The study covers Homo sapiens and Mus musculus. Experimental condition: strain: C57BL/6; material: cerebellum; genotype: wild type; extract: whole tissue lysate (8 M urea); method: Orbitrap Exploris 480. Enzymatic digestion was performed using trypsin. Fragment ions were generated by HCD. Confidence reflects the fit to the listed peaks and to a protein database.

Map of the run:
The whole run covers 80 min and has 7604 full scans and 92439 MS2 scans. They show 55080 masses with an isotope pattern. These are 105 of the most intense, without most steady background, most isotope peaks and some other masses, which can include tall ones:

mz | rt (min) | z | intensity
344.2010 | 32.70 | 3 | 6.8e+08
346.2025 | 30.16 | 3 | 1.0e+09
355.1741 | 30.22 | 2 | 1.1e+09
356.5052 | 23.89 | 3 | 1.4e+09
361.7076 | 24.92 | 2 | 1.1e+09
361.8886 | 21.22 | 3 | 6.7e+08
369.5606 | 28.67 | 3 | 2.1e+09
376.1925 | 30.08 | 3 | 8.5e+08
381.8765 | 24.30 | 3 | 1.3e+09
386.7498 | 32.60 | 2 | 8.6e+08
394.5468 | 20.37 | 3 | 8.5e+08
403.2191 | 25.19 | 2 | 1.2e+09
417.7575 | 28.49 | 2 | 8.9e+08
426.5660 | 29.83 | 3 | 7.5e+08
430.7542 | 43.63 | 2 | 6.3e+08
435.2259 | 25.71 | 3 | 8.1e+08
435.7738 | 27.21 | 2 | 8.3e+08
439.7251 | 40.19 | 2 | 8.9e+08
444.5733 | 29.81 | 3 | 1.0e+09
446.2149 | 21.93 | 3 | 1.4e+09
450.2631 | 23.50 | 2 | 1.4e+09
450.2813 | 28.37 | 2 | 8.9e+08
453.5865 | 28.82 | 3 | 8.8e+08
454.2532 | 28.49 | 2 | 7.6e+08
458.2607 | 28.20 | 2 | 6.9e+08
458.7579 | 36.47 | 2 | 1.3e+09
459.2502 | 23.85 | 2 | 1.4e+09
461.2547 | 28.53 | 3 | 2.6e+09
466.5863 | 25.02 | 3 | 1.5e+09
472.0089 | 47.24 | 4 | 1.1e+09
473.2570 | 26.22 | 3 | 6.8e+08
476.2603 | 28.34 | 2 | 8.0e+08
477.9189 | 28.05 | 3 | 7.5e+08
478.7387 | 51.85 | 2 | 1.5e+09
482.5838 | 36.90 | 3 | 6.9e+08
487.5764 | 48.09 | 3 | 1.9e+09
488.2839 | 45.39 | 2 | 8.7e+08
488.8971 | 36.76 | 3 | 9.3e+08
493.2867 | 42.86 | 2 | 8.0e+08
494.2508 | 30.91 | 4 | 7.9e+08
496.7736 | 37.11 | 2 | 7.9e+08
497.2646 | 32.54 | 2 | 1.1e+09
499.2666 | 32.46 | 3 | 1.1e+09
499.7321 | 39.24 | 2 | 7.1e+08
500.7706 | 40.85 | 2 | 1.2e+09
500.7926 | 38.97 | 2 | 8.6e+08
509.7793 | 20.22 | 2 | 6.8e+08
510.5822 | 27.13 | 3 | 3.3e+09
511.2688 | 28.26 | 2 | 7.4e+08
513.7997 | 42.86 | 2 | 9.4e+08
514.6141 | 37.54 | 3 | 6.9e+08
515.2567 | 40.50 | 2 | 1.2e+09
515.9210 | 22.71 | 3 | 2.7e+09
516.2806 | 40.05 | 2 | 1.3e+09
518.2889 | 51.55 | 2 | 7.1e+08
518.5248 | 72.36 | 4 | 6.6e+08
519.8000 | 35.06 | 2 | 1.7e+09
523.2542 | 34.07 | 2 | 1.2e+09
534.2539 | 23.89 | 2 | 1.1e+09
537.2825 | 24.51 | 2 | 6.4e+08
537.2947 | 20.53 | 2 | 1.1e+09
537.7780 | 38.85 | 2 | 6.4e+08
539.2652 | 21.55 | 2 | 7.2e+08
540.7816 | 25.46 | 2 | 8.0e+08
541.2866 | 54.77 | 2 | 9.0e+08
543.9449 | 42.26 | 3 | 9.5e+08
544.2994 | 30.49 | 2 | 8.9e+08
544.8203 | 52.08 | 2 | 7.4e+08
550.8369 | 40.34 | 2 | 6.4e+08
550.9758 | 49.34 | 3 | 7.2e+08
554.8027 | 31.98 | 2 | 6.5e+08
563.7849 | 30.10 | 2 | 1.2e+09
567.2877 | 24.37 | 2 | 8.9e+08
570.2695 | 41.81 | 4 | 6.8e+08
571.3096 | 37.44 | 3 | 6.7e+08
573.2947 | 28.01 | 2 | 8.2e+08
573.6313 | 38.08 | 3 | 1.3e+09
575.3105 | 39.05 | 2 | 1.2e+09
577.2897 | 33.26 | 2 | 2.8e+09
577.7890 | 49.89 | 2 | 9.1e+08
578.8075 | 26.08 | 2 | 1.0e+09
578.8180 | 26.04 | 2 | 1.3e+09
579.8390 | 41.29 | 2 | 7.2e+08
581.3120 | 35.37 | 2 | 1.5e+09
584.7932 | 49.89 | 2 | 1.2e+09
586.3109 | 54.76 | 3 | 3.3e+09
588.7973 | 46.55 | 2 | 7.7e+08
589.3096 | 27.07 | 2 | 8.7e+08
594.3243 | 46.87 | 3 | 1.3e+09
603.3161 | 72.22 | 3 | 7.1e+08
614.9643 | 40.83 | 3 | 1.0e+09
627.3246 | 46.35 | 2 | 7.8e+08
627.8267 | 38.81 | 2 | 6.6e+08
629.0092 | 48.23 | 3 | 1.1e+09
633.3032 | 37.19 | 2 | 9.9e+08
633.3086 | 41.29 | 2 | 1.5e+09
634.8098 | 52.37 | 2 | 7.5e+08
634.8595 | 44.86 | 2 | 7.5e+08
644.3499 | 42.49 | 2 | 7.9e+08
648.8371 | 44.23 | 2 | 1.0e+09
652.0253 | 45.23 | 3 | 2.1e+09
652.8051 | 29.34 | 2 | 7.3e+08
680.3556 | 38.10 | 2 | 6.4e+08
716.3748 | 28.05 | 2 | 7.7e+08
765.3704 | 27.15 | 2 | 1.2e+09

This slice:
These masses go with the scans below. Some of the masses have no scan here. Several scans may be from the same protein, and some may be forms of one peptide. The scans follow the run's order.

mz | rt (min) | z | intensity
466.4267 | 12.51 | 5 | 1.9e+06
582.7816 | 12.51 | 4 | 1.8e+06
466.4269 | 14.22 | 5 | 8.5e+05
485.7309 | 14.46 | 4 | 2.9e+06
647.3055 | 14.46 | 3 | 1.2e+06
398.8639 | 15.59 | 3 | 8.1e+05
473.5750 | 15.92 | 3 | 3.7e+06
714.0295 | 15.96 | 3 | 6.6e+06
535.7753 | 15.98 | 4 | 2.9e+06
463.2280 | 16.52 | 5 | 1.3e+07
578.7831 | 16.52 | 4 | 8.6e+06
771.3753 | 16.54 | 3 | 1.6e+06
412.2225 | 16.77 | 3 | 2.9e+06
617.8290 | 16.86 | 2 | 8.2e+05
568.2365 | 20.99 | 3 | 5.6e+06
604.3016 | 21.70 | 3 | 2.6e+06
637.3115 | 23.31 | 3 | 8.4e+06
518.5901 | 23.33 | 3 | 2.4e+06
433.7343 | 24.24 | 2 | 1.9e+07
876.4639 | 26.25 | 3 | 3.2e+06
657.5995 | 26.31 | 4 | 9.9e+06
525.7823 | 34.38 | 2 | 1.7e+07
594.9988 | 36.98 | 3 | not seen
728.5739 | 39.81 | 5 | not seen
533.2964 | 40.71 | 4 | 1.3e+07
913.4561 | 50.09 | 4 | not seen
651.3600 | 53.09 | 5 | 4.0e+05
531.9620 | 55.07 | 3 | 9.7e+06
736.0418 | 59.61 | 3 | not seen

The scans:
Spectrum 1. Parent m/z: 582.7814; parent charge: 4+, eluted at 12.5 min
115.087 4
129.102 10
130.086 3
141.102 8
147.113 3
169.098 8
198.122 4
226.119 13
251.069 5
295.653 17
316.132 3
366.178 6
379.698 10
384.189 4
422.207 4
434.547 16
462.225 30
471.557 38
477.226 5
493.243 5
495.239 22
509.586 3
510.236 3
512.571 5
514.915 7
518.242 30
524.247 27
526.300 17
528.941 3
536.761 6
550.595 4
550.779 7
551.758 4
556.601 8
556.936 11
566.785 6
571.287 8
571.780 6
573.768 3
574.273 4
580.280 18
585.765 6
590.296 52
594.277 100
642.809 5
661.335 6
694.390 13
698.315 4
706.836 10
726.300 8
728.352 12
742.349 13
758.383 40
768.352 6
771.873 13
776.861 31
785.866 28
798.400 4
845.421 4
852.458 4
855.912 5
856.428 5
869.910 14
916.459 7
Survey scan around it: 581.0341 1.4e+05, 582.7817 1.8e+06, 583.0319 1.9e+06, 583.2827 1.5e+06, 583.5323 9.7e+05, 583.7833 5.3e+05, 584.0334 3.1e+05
Annotated peaks:
129.102,y1-H2O
130.086,y1-NH3
141.102,int PA-CO
147.113,y1
169.098,int PA
198.122,int PQ-CO
226.119,int PQ
295.653,y5^2+
316.132,int PAM[Oxidation]
379.698,y7^2+
384.189,int PQAS
422.207,y3
471.557,b12^3+
477.226,b8^2+
493.243,y4
495.239,b13^3+
524.247,b14^3+
526.300,y5-CH4SO
556.601,b15^3+
556.936,b15^3+ M+1
566.785,precursor-CH4SO^4+
571.287,y11^2+
580.280,b16^3+
585.765,b10-NH3^2+
590.296,y5
594.277,b10^2+
642.809,b11^2+
661.335,y6
694.390,y7-CH4SO
698.315,b12-NH3^2+
706.836,b12^2+
726.300,b6
742.349,b13^2+
758.383,y7
776.861,b14-H2O^2+
785.866,b14^2+
845.421,y8
852.458,y9-CH4SO
869.910,b16^2+
916.459,y9
Possible sequences:
- DMGRHEARPHPQASPAPAM[Oxidation]QK, near certain, 99%

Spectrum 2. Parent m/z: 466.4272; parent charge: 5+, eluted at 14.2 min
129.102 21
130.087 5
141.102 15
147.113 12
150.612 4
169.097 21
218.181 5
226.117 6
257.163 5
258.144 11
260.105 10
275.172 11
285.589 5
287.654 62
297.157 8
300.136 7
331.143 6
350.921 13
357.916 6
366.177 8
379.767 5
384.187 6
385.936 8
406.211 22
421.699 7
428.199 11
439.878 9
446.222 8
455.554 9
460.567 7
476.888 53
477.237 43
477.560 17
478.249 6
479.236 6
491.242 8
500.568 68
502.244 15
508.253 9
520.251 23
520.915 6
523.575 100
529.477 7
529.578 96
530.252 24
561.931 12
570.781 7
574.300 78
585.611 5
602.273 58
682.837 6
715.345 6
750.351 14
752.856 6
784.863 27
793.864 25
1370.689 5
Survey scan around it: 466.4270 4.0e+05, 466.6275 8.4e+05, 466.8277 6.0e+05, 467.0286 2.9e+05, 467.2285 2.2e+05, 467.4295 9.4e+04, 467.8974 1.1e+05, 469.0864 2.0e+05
Annotated peaks:
129.102,y1-H2O
130.087,y1-NH3
141.102,int PA-CO
147.113,y1
169.097,int PA
226.117,int PQ
257.163,y2-H2O
258.144,y2-NH3
260.105,int MQ
275.172,y2
287.654,y5^2+
297.157,int PQA
300.136,int PAM
331.143,int AMQ
384.187,int PQAS
406.211,y3
428.199,int PAMQ
476.888,b12^3+
500.568,b13^3+
529.578,b14^3+
561.931,b15^3+
574.300,y5
585.611,b16^3+
602.273,b10^2+
750.351,b13^2+
784.863,b14-H2O^2+
793.864,b14^2+
Possible sequences:
- DM[Oxidation]GRHEARPHPQASPAPAMQK, very likely, 90%

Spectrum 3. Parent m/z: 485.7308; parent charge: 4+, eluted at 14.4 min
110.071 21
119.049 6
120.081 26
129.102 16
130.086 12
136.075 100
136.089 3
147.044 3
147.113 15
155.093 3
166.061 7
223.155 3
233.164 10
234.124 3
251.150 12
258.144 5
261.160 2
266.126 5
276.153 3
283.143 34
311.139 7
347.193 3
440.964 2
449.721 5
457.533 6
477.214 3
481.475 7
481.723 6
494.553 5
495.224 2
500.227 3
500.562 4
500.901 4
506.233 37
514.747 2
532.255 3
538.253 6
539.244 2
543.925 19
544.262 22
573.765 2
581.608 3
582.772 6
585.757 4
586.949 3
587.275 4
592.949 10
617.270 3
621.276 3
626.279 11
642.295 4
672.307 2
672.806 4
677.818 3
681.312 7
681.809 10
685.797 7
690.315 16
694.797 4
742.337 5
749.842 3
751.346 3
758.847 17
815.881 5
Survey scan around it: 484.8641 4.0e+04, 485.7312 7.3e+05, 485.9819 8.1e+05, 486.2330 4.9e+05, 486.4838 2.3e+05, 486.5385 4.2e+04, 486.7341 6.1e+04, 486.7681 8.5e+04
Annotated peaks:
110.071,H immonium
120.081,F immonium
129.102,y1-H2O
130.086,y1-NH3
136.075,Y immonium
147.113,y1
223.155,int LH-CO
233.164,int FL-CO
251.150,int LH
258.144,y2-H2O
261.160,int FL
266.126,int HQ
276.153,y2
283.143,a2
311.139,b2
347.193,y3
449.721,y7^2+
481.475,precursor-NH3^4+
481.723,precursor-NH3^4+ M+1
506.233,y12^3+
543.925,y13^3+
544.262,y13^3+ M+1
573.765,y9-H2O^2+
582.772,y9^2+
592.949,y14^3+
626.279,y10^2+
672.307,b5-NH3
681.312,y11-H2O^2+
681.809,y11-NH3^2+
690.315,y11^2+
749.842,y12-H2O^2+
758.847,y12^2+
Possible sequences:
- YFLHQSHEEREHAEK, near certain, 99%

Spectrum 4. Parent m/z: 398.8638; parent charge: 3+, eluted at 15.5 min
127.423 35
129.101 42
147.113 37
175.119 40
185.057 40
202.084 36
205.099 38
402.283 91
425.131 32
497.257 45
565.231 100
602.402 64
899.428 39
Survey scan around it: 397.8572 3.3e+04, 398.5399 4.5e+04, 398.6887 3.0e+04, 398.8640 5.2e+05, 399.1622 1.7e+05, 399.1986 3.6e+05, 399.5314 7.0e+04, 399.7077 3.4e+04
Annotated peaks:
129.101,y1-H2O
147.113,y1
185.057,b2-NH3
202.084,b2
402.283,y3
497.257,y8^2+
602.402,y5
Possible sequences:
- SNM[Oxidation]EDSIVRK, very likely, 90%

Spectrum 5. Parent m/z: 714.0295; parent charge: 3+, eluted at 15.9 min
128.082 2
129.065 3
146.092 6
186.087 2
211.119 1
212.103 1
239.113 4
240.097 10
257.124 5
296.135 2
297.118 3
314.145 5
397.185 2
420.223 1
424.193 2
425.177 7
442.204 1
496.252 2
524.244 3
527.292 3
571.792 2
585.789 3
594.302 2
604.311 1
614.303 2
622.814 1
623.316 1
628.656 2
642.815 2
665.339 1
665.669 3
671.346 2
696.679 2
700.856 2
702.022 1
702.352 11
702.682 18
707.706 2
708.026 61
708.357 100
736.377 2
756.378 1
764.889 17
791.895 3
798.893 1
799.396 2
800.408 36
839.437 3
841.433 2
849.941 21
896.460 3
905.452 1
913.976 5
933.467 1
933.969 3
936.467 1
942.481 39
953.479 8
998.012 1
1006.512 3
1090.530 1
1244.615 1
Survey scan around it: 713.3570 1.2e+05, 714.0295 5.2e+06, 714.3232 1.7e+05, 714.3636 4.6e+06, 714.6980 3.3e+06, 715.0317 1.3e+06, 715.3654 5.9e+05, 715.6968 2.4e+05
Annotated peaks:
129.065,int AG
186.087,int QG
212.103,int GGP
239.113,b2-H2O
240.097,b2-NH3
257.124,b2
296.135,b3-H2O
297.118,b3-NH3
314.145,b3
420.223,y8^2+
424.193,b4-H2O
425.177,b4-NH3
442.204,b4
524.244,b5-NH3
527.292,y5
585.789,b12-NH3^2+
594.302,b12^2+
614.303,b13-NH3^2+
622.814,b13^2+
623.316,b13^2+ M+1
628.656,y20^3+
642.815,b14-NH3^2+
671.346,y21^3+
700.856,y14^2+
708.026,precursor-H2O^3+
708.357,precursor-NH3^3+
736.377,y15^2+
756.378,y16-NH3^2+
764.889,y16^2+
791.895,y17-NH3^2+
800.408,y17^2+
839.437,y8
841.433,y18-NH3^2+
849.941,y18^2+
896.460,b9
905.452,y19-NH3^2+
913.976,y19^2+
933.467,y20-H2O^2+
933.969,y20-NH3^2+
936.467,b10-NH3
942.481,y20^2+
953.479,b10
1006.512,y21^2+
1090.530,y11
1244.615,b13
Possible sequences:
- QQGQVAGARGPHGGPSQPTGPR, near certain, 99%

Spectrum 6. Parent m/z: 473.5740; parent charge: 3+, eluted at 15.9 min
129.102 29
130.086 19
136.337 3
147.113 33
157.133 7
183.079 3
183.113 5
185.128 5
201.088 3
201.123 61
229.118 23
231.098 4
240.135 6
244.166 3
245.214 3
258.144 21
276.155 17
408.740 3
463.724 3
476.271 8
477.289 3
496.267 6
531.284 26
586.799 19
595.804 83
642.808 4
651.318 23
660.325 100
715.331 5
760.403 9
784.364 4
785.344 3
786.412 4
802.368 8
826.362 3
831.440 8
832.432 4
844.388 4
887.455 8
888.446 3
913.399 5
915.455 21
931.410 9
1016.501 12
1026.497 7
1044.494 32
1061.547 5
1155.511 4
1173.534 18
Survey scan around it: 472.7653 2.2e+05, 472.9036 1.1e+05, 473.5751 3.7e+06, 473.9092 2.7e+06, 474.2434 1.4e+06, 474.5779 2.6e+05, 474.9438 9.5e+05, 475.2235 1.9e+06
Annotated peaks:
129.102,y1-H2O
130.086,y1-NH3
147.113,y1
201.088,int EA
201.123,a2
229.118,b2
231.098,int TE
258.144,y2-H2O
276.155,y2
476.271,y4
531.284,y9^2+
586.799,y10-H2O^2+
595.804,y10^2+
651.318,y11-H2O^2+
660.325,y11^2+
Possible sequences:
- VEEAQRTESIEK, near certain, 99%

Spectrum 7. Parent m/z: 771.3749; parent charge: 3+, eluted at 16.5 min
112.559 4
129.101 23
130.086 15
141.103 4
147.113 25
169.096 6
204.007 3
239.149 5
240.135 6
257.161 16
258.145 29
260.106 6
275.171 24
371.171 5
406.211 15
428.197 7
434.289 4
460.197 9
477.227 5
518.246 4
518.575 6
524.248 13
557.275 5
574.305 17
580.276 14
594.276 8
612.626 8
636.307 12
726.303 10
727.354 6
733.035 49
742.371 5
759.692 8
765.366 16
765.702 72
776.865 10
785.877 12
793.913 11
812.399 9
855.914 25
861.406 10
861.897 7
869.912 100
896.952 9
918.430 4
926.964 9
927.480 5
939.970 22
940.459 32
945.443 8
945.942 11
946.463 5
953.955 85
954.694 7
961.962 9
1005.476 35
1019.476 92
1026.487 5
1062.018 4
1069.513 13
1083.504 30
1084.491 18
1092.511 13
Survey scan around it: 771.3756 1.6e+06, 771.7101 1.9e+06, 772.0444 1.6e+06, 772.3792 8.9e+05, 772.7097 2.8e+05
Against scan 1, this peptide measures about 15.99 Da lighter. Recurring here: that scan's b6, b10^2+, b16^2+ and y1. Shifted by that mass: that scan's y3 to 406.211, y5 to 574.305.
Annotated peaks:
129.101,y1-H2O
130.086,y1-NH3
141.103,int PA-CO
147.113,y1
169.096,int PA
240.135,int APA
257.161,y2-H2O
258.145,y2-NH3
260.106,int MQ
275.171,y2
371.171,int APAM
406.211,y3
428.197,int PAMQ
460.197,b4
557.275,y5-NH3
574.305,y5
594.276,b10^2+
726.303,b6
733.035,y20^3+
765.366,precursor-H2O^3+
765.702,precursor-NH3^3+
776.865,b14-H2O^2+
793.913,y15^2+
812.399,y8-NH3
861.406,b16-NH3^2+
869.912,b16^2+
918.430,b17^2+
926.964,y17^2+
945.443,b18-NH3^2+
945.942,b18-NH3^2+ M+1
953.955,b18^2+
1019.476,b19^2+
1083.504,b20^2+
Possible sequences:
- DMGRHEARPHPQASPAPAMQK, near certain, 99%

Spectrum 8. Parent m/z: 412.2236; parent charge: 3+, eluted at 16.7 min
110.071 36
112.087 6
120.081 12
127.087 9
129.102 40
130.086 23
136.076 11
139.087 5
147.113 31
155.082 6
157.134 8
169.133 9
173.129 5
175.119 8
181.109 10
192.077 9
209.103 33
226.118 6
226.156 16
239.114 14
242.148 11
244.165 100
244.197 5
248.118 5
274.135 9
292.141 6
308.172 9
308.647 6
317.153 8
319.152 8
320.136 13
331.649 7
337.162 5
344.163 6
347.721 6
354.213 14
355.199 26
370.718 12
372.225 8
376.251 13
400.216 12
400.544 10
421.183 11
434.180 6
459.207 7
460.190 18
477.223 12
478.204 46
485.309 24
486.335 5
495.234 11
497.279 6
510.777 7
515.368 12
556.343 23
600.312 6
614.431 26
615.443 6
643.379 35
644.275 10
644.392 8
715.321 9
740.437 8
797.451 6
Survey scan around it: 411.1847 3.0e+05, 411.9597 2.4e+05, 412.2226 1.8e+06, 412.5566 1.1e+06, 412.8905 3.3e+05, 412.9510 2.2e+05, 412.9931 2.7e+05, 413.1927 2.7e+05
Annotated peaks:
110.071,H immonium
127.087,int GP-CO
129.102,y1-H2O
130.086,y1-NH3
147.113,y1
155.082,int GP
181.109,int AH-CO
209.103,int AH
226.118,int QP
226.156,y2-H2O
239.114,b5-H2O^2+
242.148,int LQ
244.165,y2
248.118,b5^2+
319.152,b3-H2O
320.136,b3-NH3
331.649,b7-NH3^2+
337.162,b3
354.213,y3-H2O
355.199,y3-NH3
370.718,y7^2+
372.225,y3
400.216,int SALQ
421.183,b4-NH3
477.223,b5-H2O
478.204,b5-NH3
485.309,y4
495.234,b5
556.343,y5
643.379,y6
740.437,y7
797.451,y8
Possible sequences:
- QAHTGPSALQPK, near certain, 99%

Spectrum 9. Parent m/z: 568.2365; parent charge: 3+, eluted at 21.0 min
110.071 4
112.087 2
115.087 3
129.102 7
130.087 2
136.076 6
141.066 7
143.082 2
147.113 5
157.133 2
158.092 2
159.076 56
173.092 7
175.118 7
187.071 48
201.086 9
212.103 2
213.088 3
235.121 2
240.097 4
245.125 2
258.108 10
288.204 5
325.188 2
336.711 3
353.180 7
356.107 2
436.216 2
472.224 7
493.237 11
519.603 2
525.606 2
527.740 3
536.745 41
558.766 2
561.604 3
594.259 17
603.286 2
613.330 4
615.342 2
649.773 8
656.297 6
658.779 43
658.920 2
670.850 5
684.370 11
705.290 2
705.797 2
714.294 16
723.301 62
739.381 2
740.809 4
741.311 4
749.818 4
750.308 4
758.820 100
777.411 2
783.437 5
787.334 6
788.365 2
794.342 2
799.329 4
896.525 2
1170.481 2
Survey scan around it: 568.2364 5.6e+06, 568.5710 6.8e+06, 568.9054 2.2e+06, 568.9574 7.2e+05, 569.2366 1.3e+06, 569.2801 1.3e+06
Annotated peaks:
112.087,R-NH3 immonium
115.087,int AA-CO
136.076,Y immonium
143.082,int AA
158.092,y1-NH3
159.076,a2
173.092,int AE-CO
175.118,y1
187.071,b2
201.086,int AE
240.097,b3-H2O
245.125,y2-NH3
258.108,b3
436.216,y4
472.224,y8^2+
493.237,y5
527.740,y9-H2O^2+
536.745,y9^2+
594.259,y10^2+
649.773,y11-H2O^2+
656.297,y6
658.779,y11^2+
714.294,y12-H2O^2+
723.301,y12^2+
749.818,y13-H2O^2+
750.308,y13-NH3^2+
758.820,y13^2+
787.334,y7
794.342,y14^2+
1170.481,y10-NH3
Possible sequences:
- DAAEEDERMYGSSSR, near certain, 99%

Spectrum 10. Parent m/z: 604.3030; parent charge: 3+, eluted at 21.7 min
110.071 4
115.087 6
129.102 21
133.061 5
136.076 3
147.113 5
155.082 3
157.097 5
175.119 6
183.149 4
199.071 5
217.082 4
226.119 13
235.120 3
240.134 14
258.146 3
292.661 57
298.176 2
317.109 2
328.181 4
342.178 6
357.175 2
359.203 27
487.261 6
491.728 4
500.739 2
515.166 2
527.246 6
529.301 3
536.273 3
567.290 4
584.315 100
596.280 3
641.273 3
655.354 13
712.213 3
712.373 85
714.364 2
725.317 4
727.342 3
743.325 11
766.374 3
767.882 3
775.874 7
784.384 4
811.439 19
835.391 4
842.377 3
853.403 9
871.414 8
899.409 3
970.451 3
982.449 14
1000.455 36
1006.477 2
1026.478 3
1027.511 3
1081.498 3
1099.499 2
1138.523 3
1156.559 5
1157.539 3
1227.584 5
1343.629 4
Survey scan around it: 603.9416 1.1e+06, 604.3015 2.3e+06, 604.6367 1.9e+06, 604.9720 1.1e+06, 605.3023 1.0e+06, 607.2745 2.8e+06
Annotated peaks:
129.102,int VG-CO
157.097,int VG
175.119,y1
199.071,int SE-H2O
217.082,int SE
226.119,int PQ
240.134,b2-H2O
258.146,b2
292.661,y5^2+
298.176,int PLS
317.109,int SGGD
328.181,y6^2+
342.178,y3-NH3
357.175,int EVGA
359.203,y3
487.261,y4
491.728,b10-H2O^2+
500.739,b10^2+
527.246,int PLSGGD
567.290,y5-NH3
584.315,y5
655.354,y6
712.373,y7
766.374,b8-H2O
784.384,b8
811.439,y8
853.403,b9-H2O
871.414,b9
982.449,b10-H2O
1000.455,b10
1027.511,y10
1138.523,b12-H2O
1156.559,b12
1227.584,b13
1343.629,y14
Possible sequences:
- EKPLSGGDSEVGAPQPSR, near certain, 98%

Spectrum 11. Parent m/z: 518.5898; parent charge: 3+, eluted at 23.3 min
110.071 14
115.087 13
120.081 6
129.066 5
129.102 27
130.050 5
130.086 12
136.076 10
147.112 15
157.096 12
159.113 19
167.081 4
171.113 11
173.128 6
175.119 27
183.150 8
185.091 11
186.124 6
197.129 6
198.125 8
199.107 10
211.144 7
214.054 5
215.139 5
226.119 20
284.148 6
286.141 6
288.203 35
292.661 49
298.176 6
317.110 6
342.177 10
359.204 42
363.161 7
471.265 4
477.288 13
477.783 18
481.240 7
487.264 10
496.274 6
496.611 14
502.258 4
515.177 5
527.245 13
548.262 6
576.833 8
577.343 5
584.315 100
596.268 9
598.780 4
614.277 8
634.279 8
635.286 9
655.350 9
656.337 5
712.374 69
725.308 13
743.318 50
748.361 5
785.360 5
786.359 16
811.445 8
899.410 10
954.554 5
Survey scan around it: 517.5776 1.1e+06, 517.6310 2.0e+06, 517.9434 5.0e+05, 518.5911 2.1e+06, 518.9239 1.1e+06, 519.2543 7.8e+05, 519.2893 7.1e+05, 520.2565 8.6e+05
Relative to scan 10, this peptide measures about 257.14 Da lighter. Shared peaks include that scan's y1, y3, y4, y5, y5^2+, y6, y7 and y8. Shifted by that mass: that scan's b8 to 527.245 (b6 here), b9 to 614.277 (b7 here), b10 to 743.318 (b8 here), b12 to 899.410 (b10 here).
Annotated peaks:
129.066,int GA
129.102,int VG-CO
157.096,int VG
167.081,int PS-H2O
175.119,y1
183.150,a2
185.091,int PS
198.125,int PQ-CO
211.144,b2
226.119,int PQ
284.148,y5-NH3^2+
286.141,int EVG
292.661,y5^2+
298.176,b3
317.110,int SGGD
342.177,y3-NH3
359.204,y3
487.264,y4
527.245,b6
584.315,y5
596.268,b7-H2O
614.277,b7
655.350,y6
712.374,y7
725.308,b8-H2O
743.318,b8
811.445,y8
899.410,b10
Possible sequences:
- PLSGGDSEVGAPQPSR, near certain, 99%

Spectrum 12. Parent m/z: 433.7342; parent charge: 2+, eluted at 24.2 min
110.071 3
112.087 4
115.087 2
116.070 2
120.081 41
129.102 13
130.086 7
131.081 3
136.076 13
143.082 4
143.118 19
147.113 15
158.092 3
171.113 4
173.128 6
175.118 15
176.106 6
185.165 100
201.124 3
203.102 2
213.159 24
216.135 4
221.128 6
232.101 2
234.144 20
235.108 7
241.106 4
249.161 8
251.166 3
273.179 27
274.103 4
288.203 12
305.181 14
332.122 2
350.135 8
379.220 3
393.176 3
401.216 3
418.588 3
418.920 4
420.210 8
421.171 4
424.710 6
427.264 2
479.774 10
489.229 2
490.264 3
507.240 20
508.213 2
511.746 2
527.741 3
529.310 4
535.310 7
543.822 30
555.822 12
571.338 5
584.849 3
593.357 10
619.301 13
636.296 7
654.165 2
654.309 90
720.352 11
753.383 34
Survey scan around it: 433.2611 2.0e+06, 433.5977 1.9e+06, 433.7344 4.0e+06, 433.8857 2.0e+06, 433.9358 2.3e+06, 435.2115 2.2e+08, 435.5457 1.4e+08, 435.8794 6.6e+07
Annotated peaks:
120.081,F immonium
129.102,y1-H2O
130.086,y1-NH3
147.113,y1
185.165,a2
213.159,b2
216.135,y2-H2O
234.144,y2
235.108,int FS
274.103,int SDA
305.181,y3
332.122,int FSD-H2O
350.135,int FSD
420.210,y4
421.171,int FSDA
489.229,y5-H2O
507.240,y5
636.296,y6-H2O
654.309,y6
720.352,b7
753.383,y7
Possible sequences:
- IVFSDASK, near certain, 99%

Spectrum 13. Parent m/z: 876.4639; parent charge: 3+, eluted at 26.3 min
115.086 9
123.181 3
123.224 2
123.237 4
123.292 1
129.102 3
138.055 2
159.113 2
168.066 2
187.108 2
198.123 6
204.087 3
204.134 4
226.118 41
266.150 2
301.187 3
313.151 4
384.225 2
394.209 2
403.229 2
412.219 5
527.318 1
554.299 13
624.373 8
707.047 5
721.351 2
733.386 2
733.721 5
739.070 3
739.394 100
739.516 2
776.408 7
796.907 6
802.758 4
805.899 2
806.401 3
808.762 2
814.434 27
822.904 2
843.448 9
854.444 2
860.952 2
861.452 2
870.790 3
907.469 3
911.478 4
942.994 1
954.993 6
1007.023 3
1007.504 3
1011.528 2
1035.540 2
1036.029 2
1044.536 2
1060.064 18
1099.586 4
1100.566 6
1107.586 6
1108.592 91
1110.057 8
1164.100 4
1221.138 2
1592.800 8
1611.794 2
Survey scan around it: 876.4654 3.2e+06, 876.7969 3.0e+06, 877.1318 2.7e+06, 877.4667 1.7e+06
Annotated peaks:
129.102,y1-H2O
159.113,a2
187.108,b2
204.134,y2
226.118,int PAG
266.150,b3-H2O
313.151,int SPQ
384.225,a4
394.209,b4-H2O
403.229,y4
412.219,b4
527.318,int PLSTK
554.299,y11^2+
624.373,int PPLSTK
796.907,y16^2+
814.434,y24^3+
854.444,y9
860.952,y17^2+
861.452,y17^2+ M+1
870.790,precursor-NH3^3+
911.478,y18^2+
954.993,y19^2+
1011.528,y20^2+
1060.064,y21^2+
1099.586,y22-H2O^2+
1107.586,y11
1108.592,y22^2+
1164.100,y23-NH3^2+
1221.138,y24^2+
1592.800,y16
Possible sequences:
- VSPQPPLSTKPSTAEPRPPAGEAQGK, very likely, 90%

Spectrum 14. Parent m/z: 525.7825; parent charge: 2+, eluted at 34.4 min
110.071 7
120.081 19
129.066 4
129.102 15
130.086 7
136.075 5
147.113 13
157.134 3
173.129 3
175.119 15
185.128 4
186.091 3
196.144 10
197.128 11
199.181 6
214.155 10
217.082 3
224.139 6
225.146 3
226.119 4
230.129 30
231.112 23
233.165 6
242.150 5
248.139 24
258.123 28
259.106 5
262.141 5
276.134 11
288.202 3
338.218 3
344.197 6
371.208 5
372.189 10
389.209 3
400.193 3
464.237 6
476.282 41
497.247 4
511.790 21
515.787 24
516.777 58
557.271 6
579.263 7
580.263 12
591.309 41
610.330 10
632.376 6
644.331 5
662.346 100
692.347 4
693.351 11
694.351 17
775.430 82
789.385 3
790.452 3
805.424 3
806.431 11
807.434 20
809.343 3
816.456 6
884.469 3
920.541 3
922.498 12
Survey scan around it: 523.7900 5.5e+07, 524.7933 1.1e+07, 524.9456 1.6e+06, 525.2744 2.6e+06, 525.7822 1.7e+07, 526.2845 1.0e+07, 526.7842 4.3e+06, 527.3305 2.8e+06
Annotated peaks:
120.081,F immonium
157.134,int IA-CO
175.119,y1
185.128,int IA
230.129,y4-NH3^2+
248.139,a2
258.123,b2-H2O
259.106,b2-NH3
276.134,b2
288.202,y2
371.208,b3-H2O
372.189,b3-NH3
476.282,y4
516.777,precursor-H2O^2+
557.271,b5-H2O
591.309,y5
644.331,y6-H2O
662.346,y6
775.430,y7
922.498,y8
Possible sequences:
- QFIADSTLR, near certain, 99%
Probably co-isolated: NREPLM[Oxidation]PSPQFIK [z=3] - y1 147.113, b3 400.193, b4 497.247, b5 610.330, y5 632.376, y7 816.456

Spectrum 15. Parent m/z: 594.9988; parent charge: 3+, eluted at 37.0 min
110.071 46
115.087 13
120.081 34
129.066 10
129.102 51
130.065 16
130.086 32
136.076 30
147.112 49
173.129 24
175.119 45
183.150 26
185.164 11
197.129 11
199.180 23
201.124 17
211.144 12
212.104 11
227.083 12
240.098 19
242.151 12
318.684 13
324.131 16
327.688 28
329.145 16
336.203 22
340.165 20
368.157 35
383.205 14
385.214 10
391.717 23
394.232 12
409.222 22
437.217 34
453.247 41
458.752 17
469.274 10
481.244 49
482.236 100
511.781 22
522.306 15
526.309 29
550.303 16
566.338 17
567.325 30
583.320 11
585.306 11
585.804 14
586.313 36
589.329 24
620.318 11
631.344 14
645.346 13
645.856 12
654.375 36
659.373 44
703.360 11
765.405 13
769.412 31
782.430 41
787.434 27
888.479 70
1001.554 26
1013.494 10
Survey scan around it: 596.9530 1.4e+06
Annotated peaks:
129.102,y1-H2O
130.086,y1-NH3
147.112,y1
318.684,b5-H2O^2+
327.688,b5^2+
329.145,int AQE
383.205,b6-NH3^2+
385.214,y7-H2O^2+
391.717,b6^2+
526.309,b4
589.329,precursor-NH3^3+
654.375,b5
659.373,y6
765.405,b6-NH3
769.412,y7-H2O
782.430,b6
787.434,y7
888.479,y8
1001.554,y9
Possible sequences:
- QRLQQQLTQAQEALK, near certain, 99%

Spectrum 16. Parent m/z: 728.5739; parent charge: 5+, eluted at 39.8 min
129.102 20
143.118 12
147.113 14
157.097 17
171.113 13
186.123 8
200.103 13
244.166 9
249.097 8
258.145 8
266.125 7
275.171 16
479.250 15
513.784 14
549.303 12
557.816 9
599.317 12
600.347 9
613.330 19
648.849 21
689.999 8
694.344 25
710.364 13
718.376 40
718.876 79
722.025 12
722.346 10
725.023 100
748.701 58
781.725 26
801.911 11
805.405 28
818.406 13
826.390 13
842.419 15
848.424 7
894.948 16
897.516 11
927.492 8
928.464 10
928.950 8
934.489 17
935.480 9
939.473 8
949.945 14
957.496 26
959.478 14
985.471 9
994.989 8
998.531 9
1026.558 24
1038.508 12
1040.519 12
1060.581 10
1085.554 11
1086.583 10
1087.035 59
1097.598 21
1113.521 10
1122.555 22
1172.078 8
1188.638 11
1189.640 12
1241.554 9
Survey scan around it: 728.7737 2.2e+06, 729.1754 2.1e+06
Annotated peaks:
129.102,a2
143.118,int AV-CO
147.113,y1
157.097,b2
171.113,int AV
200.103,int AQ
258.145,y2-NH3
275.171,y2
513.784,b10^2+
549.303,b11^2+
600.347,b6
613.330,b12^2+
648.849,b13^2+
694.344,y13^2+
725.023,y20^3+
748.701,y21^3+
781.725,y22^3+
801.911,y15^2+
805.405,y23^3+
894.948,y16^2+
897.516,b9
959.478,y17^2+
994.989,y18^2+
1026.558,b10
1038.508,y19^2+
1087.035,y20^2+
1097.598,b11
1122.555,y21^2+
1172.078,y22^2+
Possible sequences:
- VGSSLRPSLEAQAVAPSAEWSKPPRSSSSAVEDQK, near certain, 99%

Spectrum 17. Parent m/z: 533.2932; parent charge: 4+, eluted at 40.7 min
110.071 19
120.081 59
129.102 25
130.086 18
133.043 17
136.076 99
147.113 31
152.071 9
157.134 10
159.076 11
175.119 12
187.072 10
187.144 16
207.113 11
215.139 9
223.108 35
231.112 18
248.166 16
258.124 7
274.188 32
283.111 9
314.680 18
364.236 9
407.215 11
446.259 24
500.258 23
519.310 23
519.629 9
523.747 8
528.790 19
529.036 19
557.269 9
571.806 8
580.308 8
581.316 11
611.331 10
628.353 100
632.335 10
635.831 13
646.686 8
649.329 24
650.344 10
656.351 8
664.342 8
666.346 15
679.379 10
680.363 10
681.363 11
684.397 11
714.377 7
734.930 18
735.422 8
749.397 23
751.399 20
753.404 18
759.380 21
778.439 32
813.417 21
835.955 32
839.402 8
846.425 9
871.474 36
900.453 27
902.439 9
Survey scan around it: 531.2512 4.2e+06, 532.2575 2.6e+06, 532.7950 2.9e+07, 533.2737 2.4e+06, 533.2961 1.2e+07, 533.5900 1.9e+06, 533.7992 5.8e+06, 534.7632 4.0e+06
Annotated peaks:
120.081,F immonium
129.102,y1-H2O
130.086,y1-NH3
147.113,y1
258.124,b2-H2O
314.680,y5^2+
528.790,precursor-H2O^4+
529.036,precursor-NH3^4+
557.269,b5-H2O
571.806,b10-H2O^2+
581.316,y15^3+
611.331,y5-NH3
628.353,y5
635.831,b11-H2O^2+
684.397,y11^2+
734.930,y12^2+
778.439,y13^2+
835.955,y14^2+
871.474,y15^2+
Possible sequences:
- QFIADSTLRQQTLPRPMK, very likely, 90%

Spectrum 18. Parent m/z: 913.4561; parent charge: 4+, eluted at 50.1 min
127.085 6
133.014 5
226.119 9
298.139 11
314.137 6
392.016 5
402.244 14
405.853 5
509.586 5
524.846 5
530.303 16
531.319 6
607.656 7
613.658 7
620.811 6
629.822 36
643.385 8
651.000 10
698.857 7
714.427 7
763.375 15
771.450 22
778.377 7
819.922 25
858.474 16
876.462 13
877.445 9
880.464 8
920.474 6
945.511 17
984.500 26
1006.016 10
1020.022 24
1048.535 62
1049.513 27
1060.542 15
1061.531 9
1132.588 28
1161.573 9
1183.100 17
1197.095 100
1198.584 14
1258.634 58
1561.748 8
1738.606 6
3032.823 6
Annotated peaks:
226.119,int AGP
298.139,int PAE
314.137,int PTD
402.244,y4
530.303,y5
613.658,b16^3+
620.811,y13-H2O^2+
629.822,y13^2+
643.385,y6
698.857,b12^2+
714.427,y7
763.375,b13^2+
771.450,y8
778.377,y16^2+
819.922,b14^2+
858.474,y9
876.462,b15^2+
945.511,y10
984.500,b17^2+
1020.022,b18^2+
1048.535,b19^2+
1060.542,y11
1132.588,b21^2+
1161.573,y12
1197.095,b22^2+
1258.634,y13
Possible sequences:
- RRLPHNATTGYEELLSEAGPAEPTDSSGALQGGLR, near certain, 99%

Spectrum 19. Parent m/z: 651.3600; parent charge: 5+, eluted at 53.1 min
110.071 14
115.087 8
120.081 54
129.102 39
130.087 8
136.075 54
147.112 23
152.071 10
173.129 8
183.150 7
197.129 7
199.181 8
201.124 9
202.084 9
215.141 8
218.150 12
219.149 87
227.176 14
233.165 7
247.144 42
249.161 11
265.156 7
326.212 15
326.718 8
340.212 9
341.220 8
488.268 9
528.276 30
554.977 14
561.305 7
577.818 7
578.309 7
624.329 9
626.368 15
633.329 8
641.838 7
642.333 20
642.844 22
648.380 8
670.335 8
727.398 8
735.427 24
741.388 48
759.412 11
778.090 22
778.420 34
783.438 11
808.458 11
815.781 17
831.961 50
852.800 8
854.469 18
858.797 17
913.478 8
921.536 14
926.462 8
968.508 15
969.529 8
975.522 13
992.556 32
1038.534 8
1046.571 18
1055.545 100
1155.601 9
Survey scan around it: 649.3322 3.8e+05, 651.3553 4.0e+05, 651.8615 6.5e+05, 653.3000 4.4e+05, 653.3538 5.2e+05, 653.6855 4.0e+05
Annotated peaks:
110.071,H immonium
129.102,b2^2+
130.087,y1-NH3
136.075,Y immonium
147.112,y1
340.212,b6^2+
341.220,y3
554.977,y15^3+
778.090,y21^3+
778.420,y21^3+ M+1
783.438,y14^2+
808.458,b7
815.781,y22^3+
831.961,y15^2+
858.797,y23^3+
921.536,b8
992.556,y18^2+
Possible sequences:
- KKPDPLEIGYQAHLPPESLSQLVSRQPPK, very likely, 90%

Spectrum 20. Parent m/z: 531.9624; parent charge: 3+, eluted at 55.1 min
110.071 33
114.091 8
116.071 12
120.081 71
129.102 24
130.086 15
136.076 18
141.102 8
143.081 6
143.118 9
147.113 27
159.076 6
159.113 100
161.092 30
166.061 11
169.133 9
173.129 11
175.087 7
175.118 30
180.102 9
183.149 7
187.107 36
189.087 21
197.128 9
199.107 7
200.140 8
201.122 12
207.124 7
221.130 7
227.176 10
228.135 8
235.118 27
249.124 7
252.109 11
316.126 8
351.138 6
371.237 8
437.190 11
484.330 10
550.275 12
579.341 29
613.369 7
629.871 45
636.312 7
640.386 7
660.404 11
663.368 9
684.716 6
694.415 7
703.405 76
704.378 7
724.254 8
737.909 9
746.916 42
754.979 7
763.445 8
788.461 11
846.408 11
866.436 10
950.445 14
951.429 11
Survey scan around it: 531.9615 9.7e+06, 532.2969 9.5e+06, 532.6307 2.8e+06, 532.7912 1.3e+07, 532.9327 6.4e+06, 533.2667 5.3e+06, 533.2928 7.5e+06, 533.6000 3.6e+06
Annotated peaks:
120.081,F immonium
161.092,a2
175.118,y1
189.087,b2
371.237,y3
484.330,y4
579.341,y9^2+
613.369,y5
629.871,y10^2+
703.405,y11^2+
737.909,y12-H2O^2+
746.916,y12^2+
Possible sequences:
- TSFTFLRQELPVR, near certain, 99%

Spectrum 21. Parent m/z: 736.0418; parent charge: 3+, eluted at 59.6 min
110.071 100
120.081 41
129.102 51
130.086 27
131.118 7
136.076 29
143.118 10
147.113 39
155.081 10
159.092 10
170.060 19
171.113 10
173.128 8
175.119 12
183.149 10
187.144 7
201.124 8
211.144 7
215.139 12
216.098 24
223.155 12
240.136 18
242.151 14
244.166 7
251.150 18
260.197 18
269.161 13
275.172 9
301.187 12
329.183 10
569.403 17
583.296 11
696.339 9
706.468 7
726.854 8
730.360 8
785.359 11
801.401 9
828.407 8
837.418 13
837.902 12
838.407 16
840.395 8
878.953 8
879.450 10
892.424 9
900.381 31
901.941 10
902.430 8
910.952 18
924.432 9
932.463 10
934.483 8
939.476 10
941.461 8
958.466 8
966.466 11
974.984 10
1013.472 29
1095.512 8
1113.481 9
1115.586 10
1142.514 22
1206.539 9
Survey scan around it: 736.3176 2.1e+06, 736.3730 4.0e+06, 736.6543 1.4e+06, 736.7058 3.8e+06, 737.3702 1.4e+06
Annotated peaks:
110.071,H immonium
120.081,F immonium
129.102,y1-H2O
130.086,y1-NH3
147.113,y1
159.092,W immonium
173.128,int SL-CO
183.149,int PI-CO
201.124,int SL
211.144,int PI
240.136,b3-H2O
242.151,int LQ
260.197,y2
329.183,int SLQ
569.403,y5
706.468,y6
730.360,precursor-NH3^3+
828.407,y13-H2O^2+
837.418,y13^2+
878.953,y14-CH4SO^2+
879.450,y14-CH4SO^2+ M+1
901.941,y14-H2O^2+
902.430,y14-NH3^2+
910.952,y14^2+
924.432,b15^2+
966.466,y15-NH3^2+
974.984,y15^2+
1115.586,y9
1206.539,b10
Possible sequences:
- GSLQFEDKWDFM[Oxidation]HPIVLK, very likely, 90%

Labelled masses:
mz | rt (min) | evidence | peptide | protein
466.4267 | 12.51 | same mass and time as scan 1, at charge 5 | DMGRHEARPHPQASPAPAM[Oxidation]QK | Bsn
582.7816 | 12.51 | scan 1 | DMGRHEARPHPQASPAPAM[Oxidation]QK | Bsn
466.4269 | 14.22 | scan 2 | DM[Oxidation]GRHEARPHPQASPAPAMQK | Bsn
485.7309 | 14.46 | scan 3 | YFLHQSHEEREHAEK | Fth1
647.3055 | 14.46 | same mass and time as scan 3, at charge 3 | YFLHQSHEEREHAEK | Fth1
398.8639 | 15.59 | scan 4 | SNM[Oxidation]EDSIVRK | Cul5
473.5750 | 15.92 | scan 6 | VEEAQRTESIEK | Hmgn3
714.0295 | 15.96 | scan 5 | QQGQVAGARGPHGGPSQPTGPR | Bsn
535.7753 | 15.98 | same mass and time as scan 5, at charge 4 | QQGQVAGARGPHGGPSQPTGPR | Bsn
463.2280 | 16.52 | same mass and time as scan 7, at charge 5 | DMGRHEARPHPQASPAPAMQK | Bsn
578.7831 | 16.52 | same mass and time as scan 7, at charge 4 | DMGRHEARPHPQASPAPAMQK | Bsn
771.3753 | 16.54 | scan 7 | DMGRHEARPHPQASPAPAMQK | Bsn
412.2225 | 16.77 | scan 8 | QAHTGPSALQPK | Bsn
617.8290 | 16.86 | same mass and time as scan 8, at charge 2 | QAHTGPSALQPK | Bsn
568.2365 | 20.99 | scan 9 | DAAEEDERMYGSSSR | Bsn
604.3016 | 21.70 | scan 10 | EKPLSGGDSEVGAPQPSR | Bsn
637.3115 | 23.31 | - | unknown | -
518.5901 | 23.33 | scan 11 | PLSGGDSEVGAPQPSR | Bsn
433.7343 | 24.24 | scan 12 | IVFSDASK | Bsn
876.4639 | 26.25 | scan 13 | VSPQPPLSTKPSTAEPRPPAGEAQGK | Bsn
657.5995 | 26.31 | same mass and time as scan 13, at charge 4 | VSPQPPLSTKPSTAEPRPPAGEAQGK | Bsn
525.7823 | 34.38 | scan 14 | QFIADSTLR | Bsn
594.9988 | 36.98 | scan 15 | QRLQQQLTQAQEALK | Tbl2
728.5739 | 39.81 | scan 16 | VGSSLRPSLEAQAVAPSAEWSKPPRSSSSAVEDQK | Bsn
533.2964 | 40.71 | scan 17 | QFIADSTLRQQTLPRPMK | Bsn
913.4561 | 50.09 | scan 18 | RRLPHNATTGYEELLSEAGPAEPTDSSGALQGGLR | Bsn
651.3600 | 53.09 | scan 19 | KKPDPLEIGYQAHLPPESLSQLVSRQPPK | Bsn
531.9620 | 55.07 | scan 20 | TSFTFLRQELPVR | Pdk2
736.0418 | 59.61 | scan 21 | GSLQFEDKWDFM[Oxidation]HPIVLK | Cul5

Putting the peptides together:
- Scans 1, 2, 5, 7, 8, 9, 10, 11, 12, 13, 14, 16, 17, 18 and 19: 13 peptides of Protein bassoon (Bsn, O88737). These scans cover residues 300-325, 384-391, 740-774, 905-939, 1211-1232, 1456-1473, 2770-2798, 2836-2853, 3438-3452, 3682-3702 and 3736-3747 of its 3942 residues.
- Scans 4 and 21: 2 peptides of Cullin-5 (Cul5, Q9D5V5). These scans cover residues 11-28 and 128-137 of its 780 residues.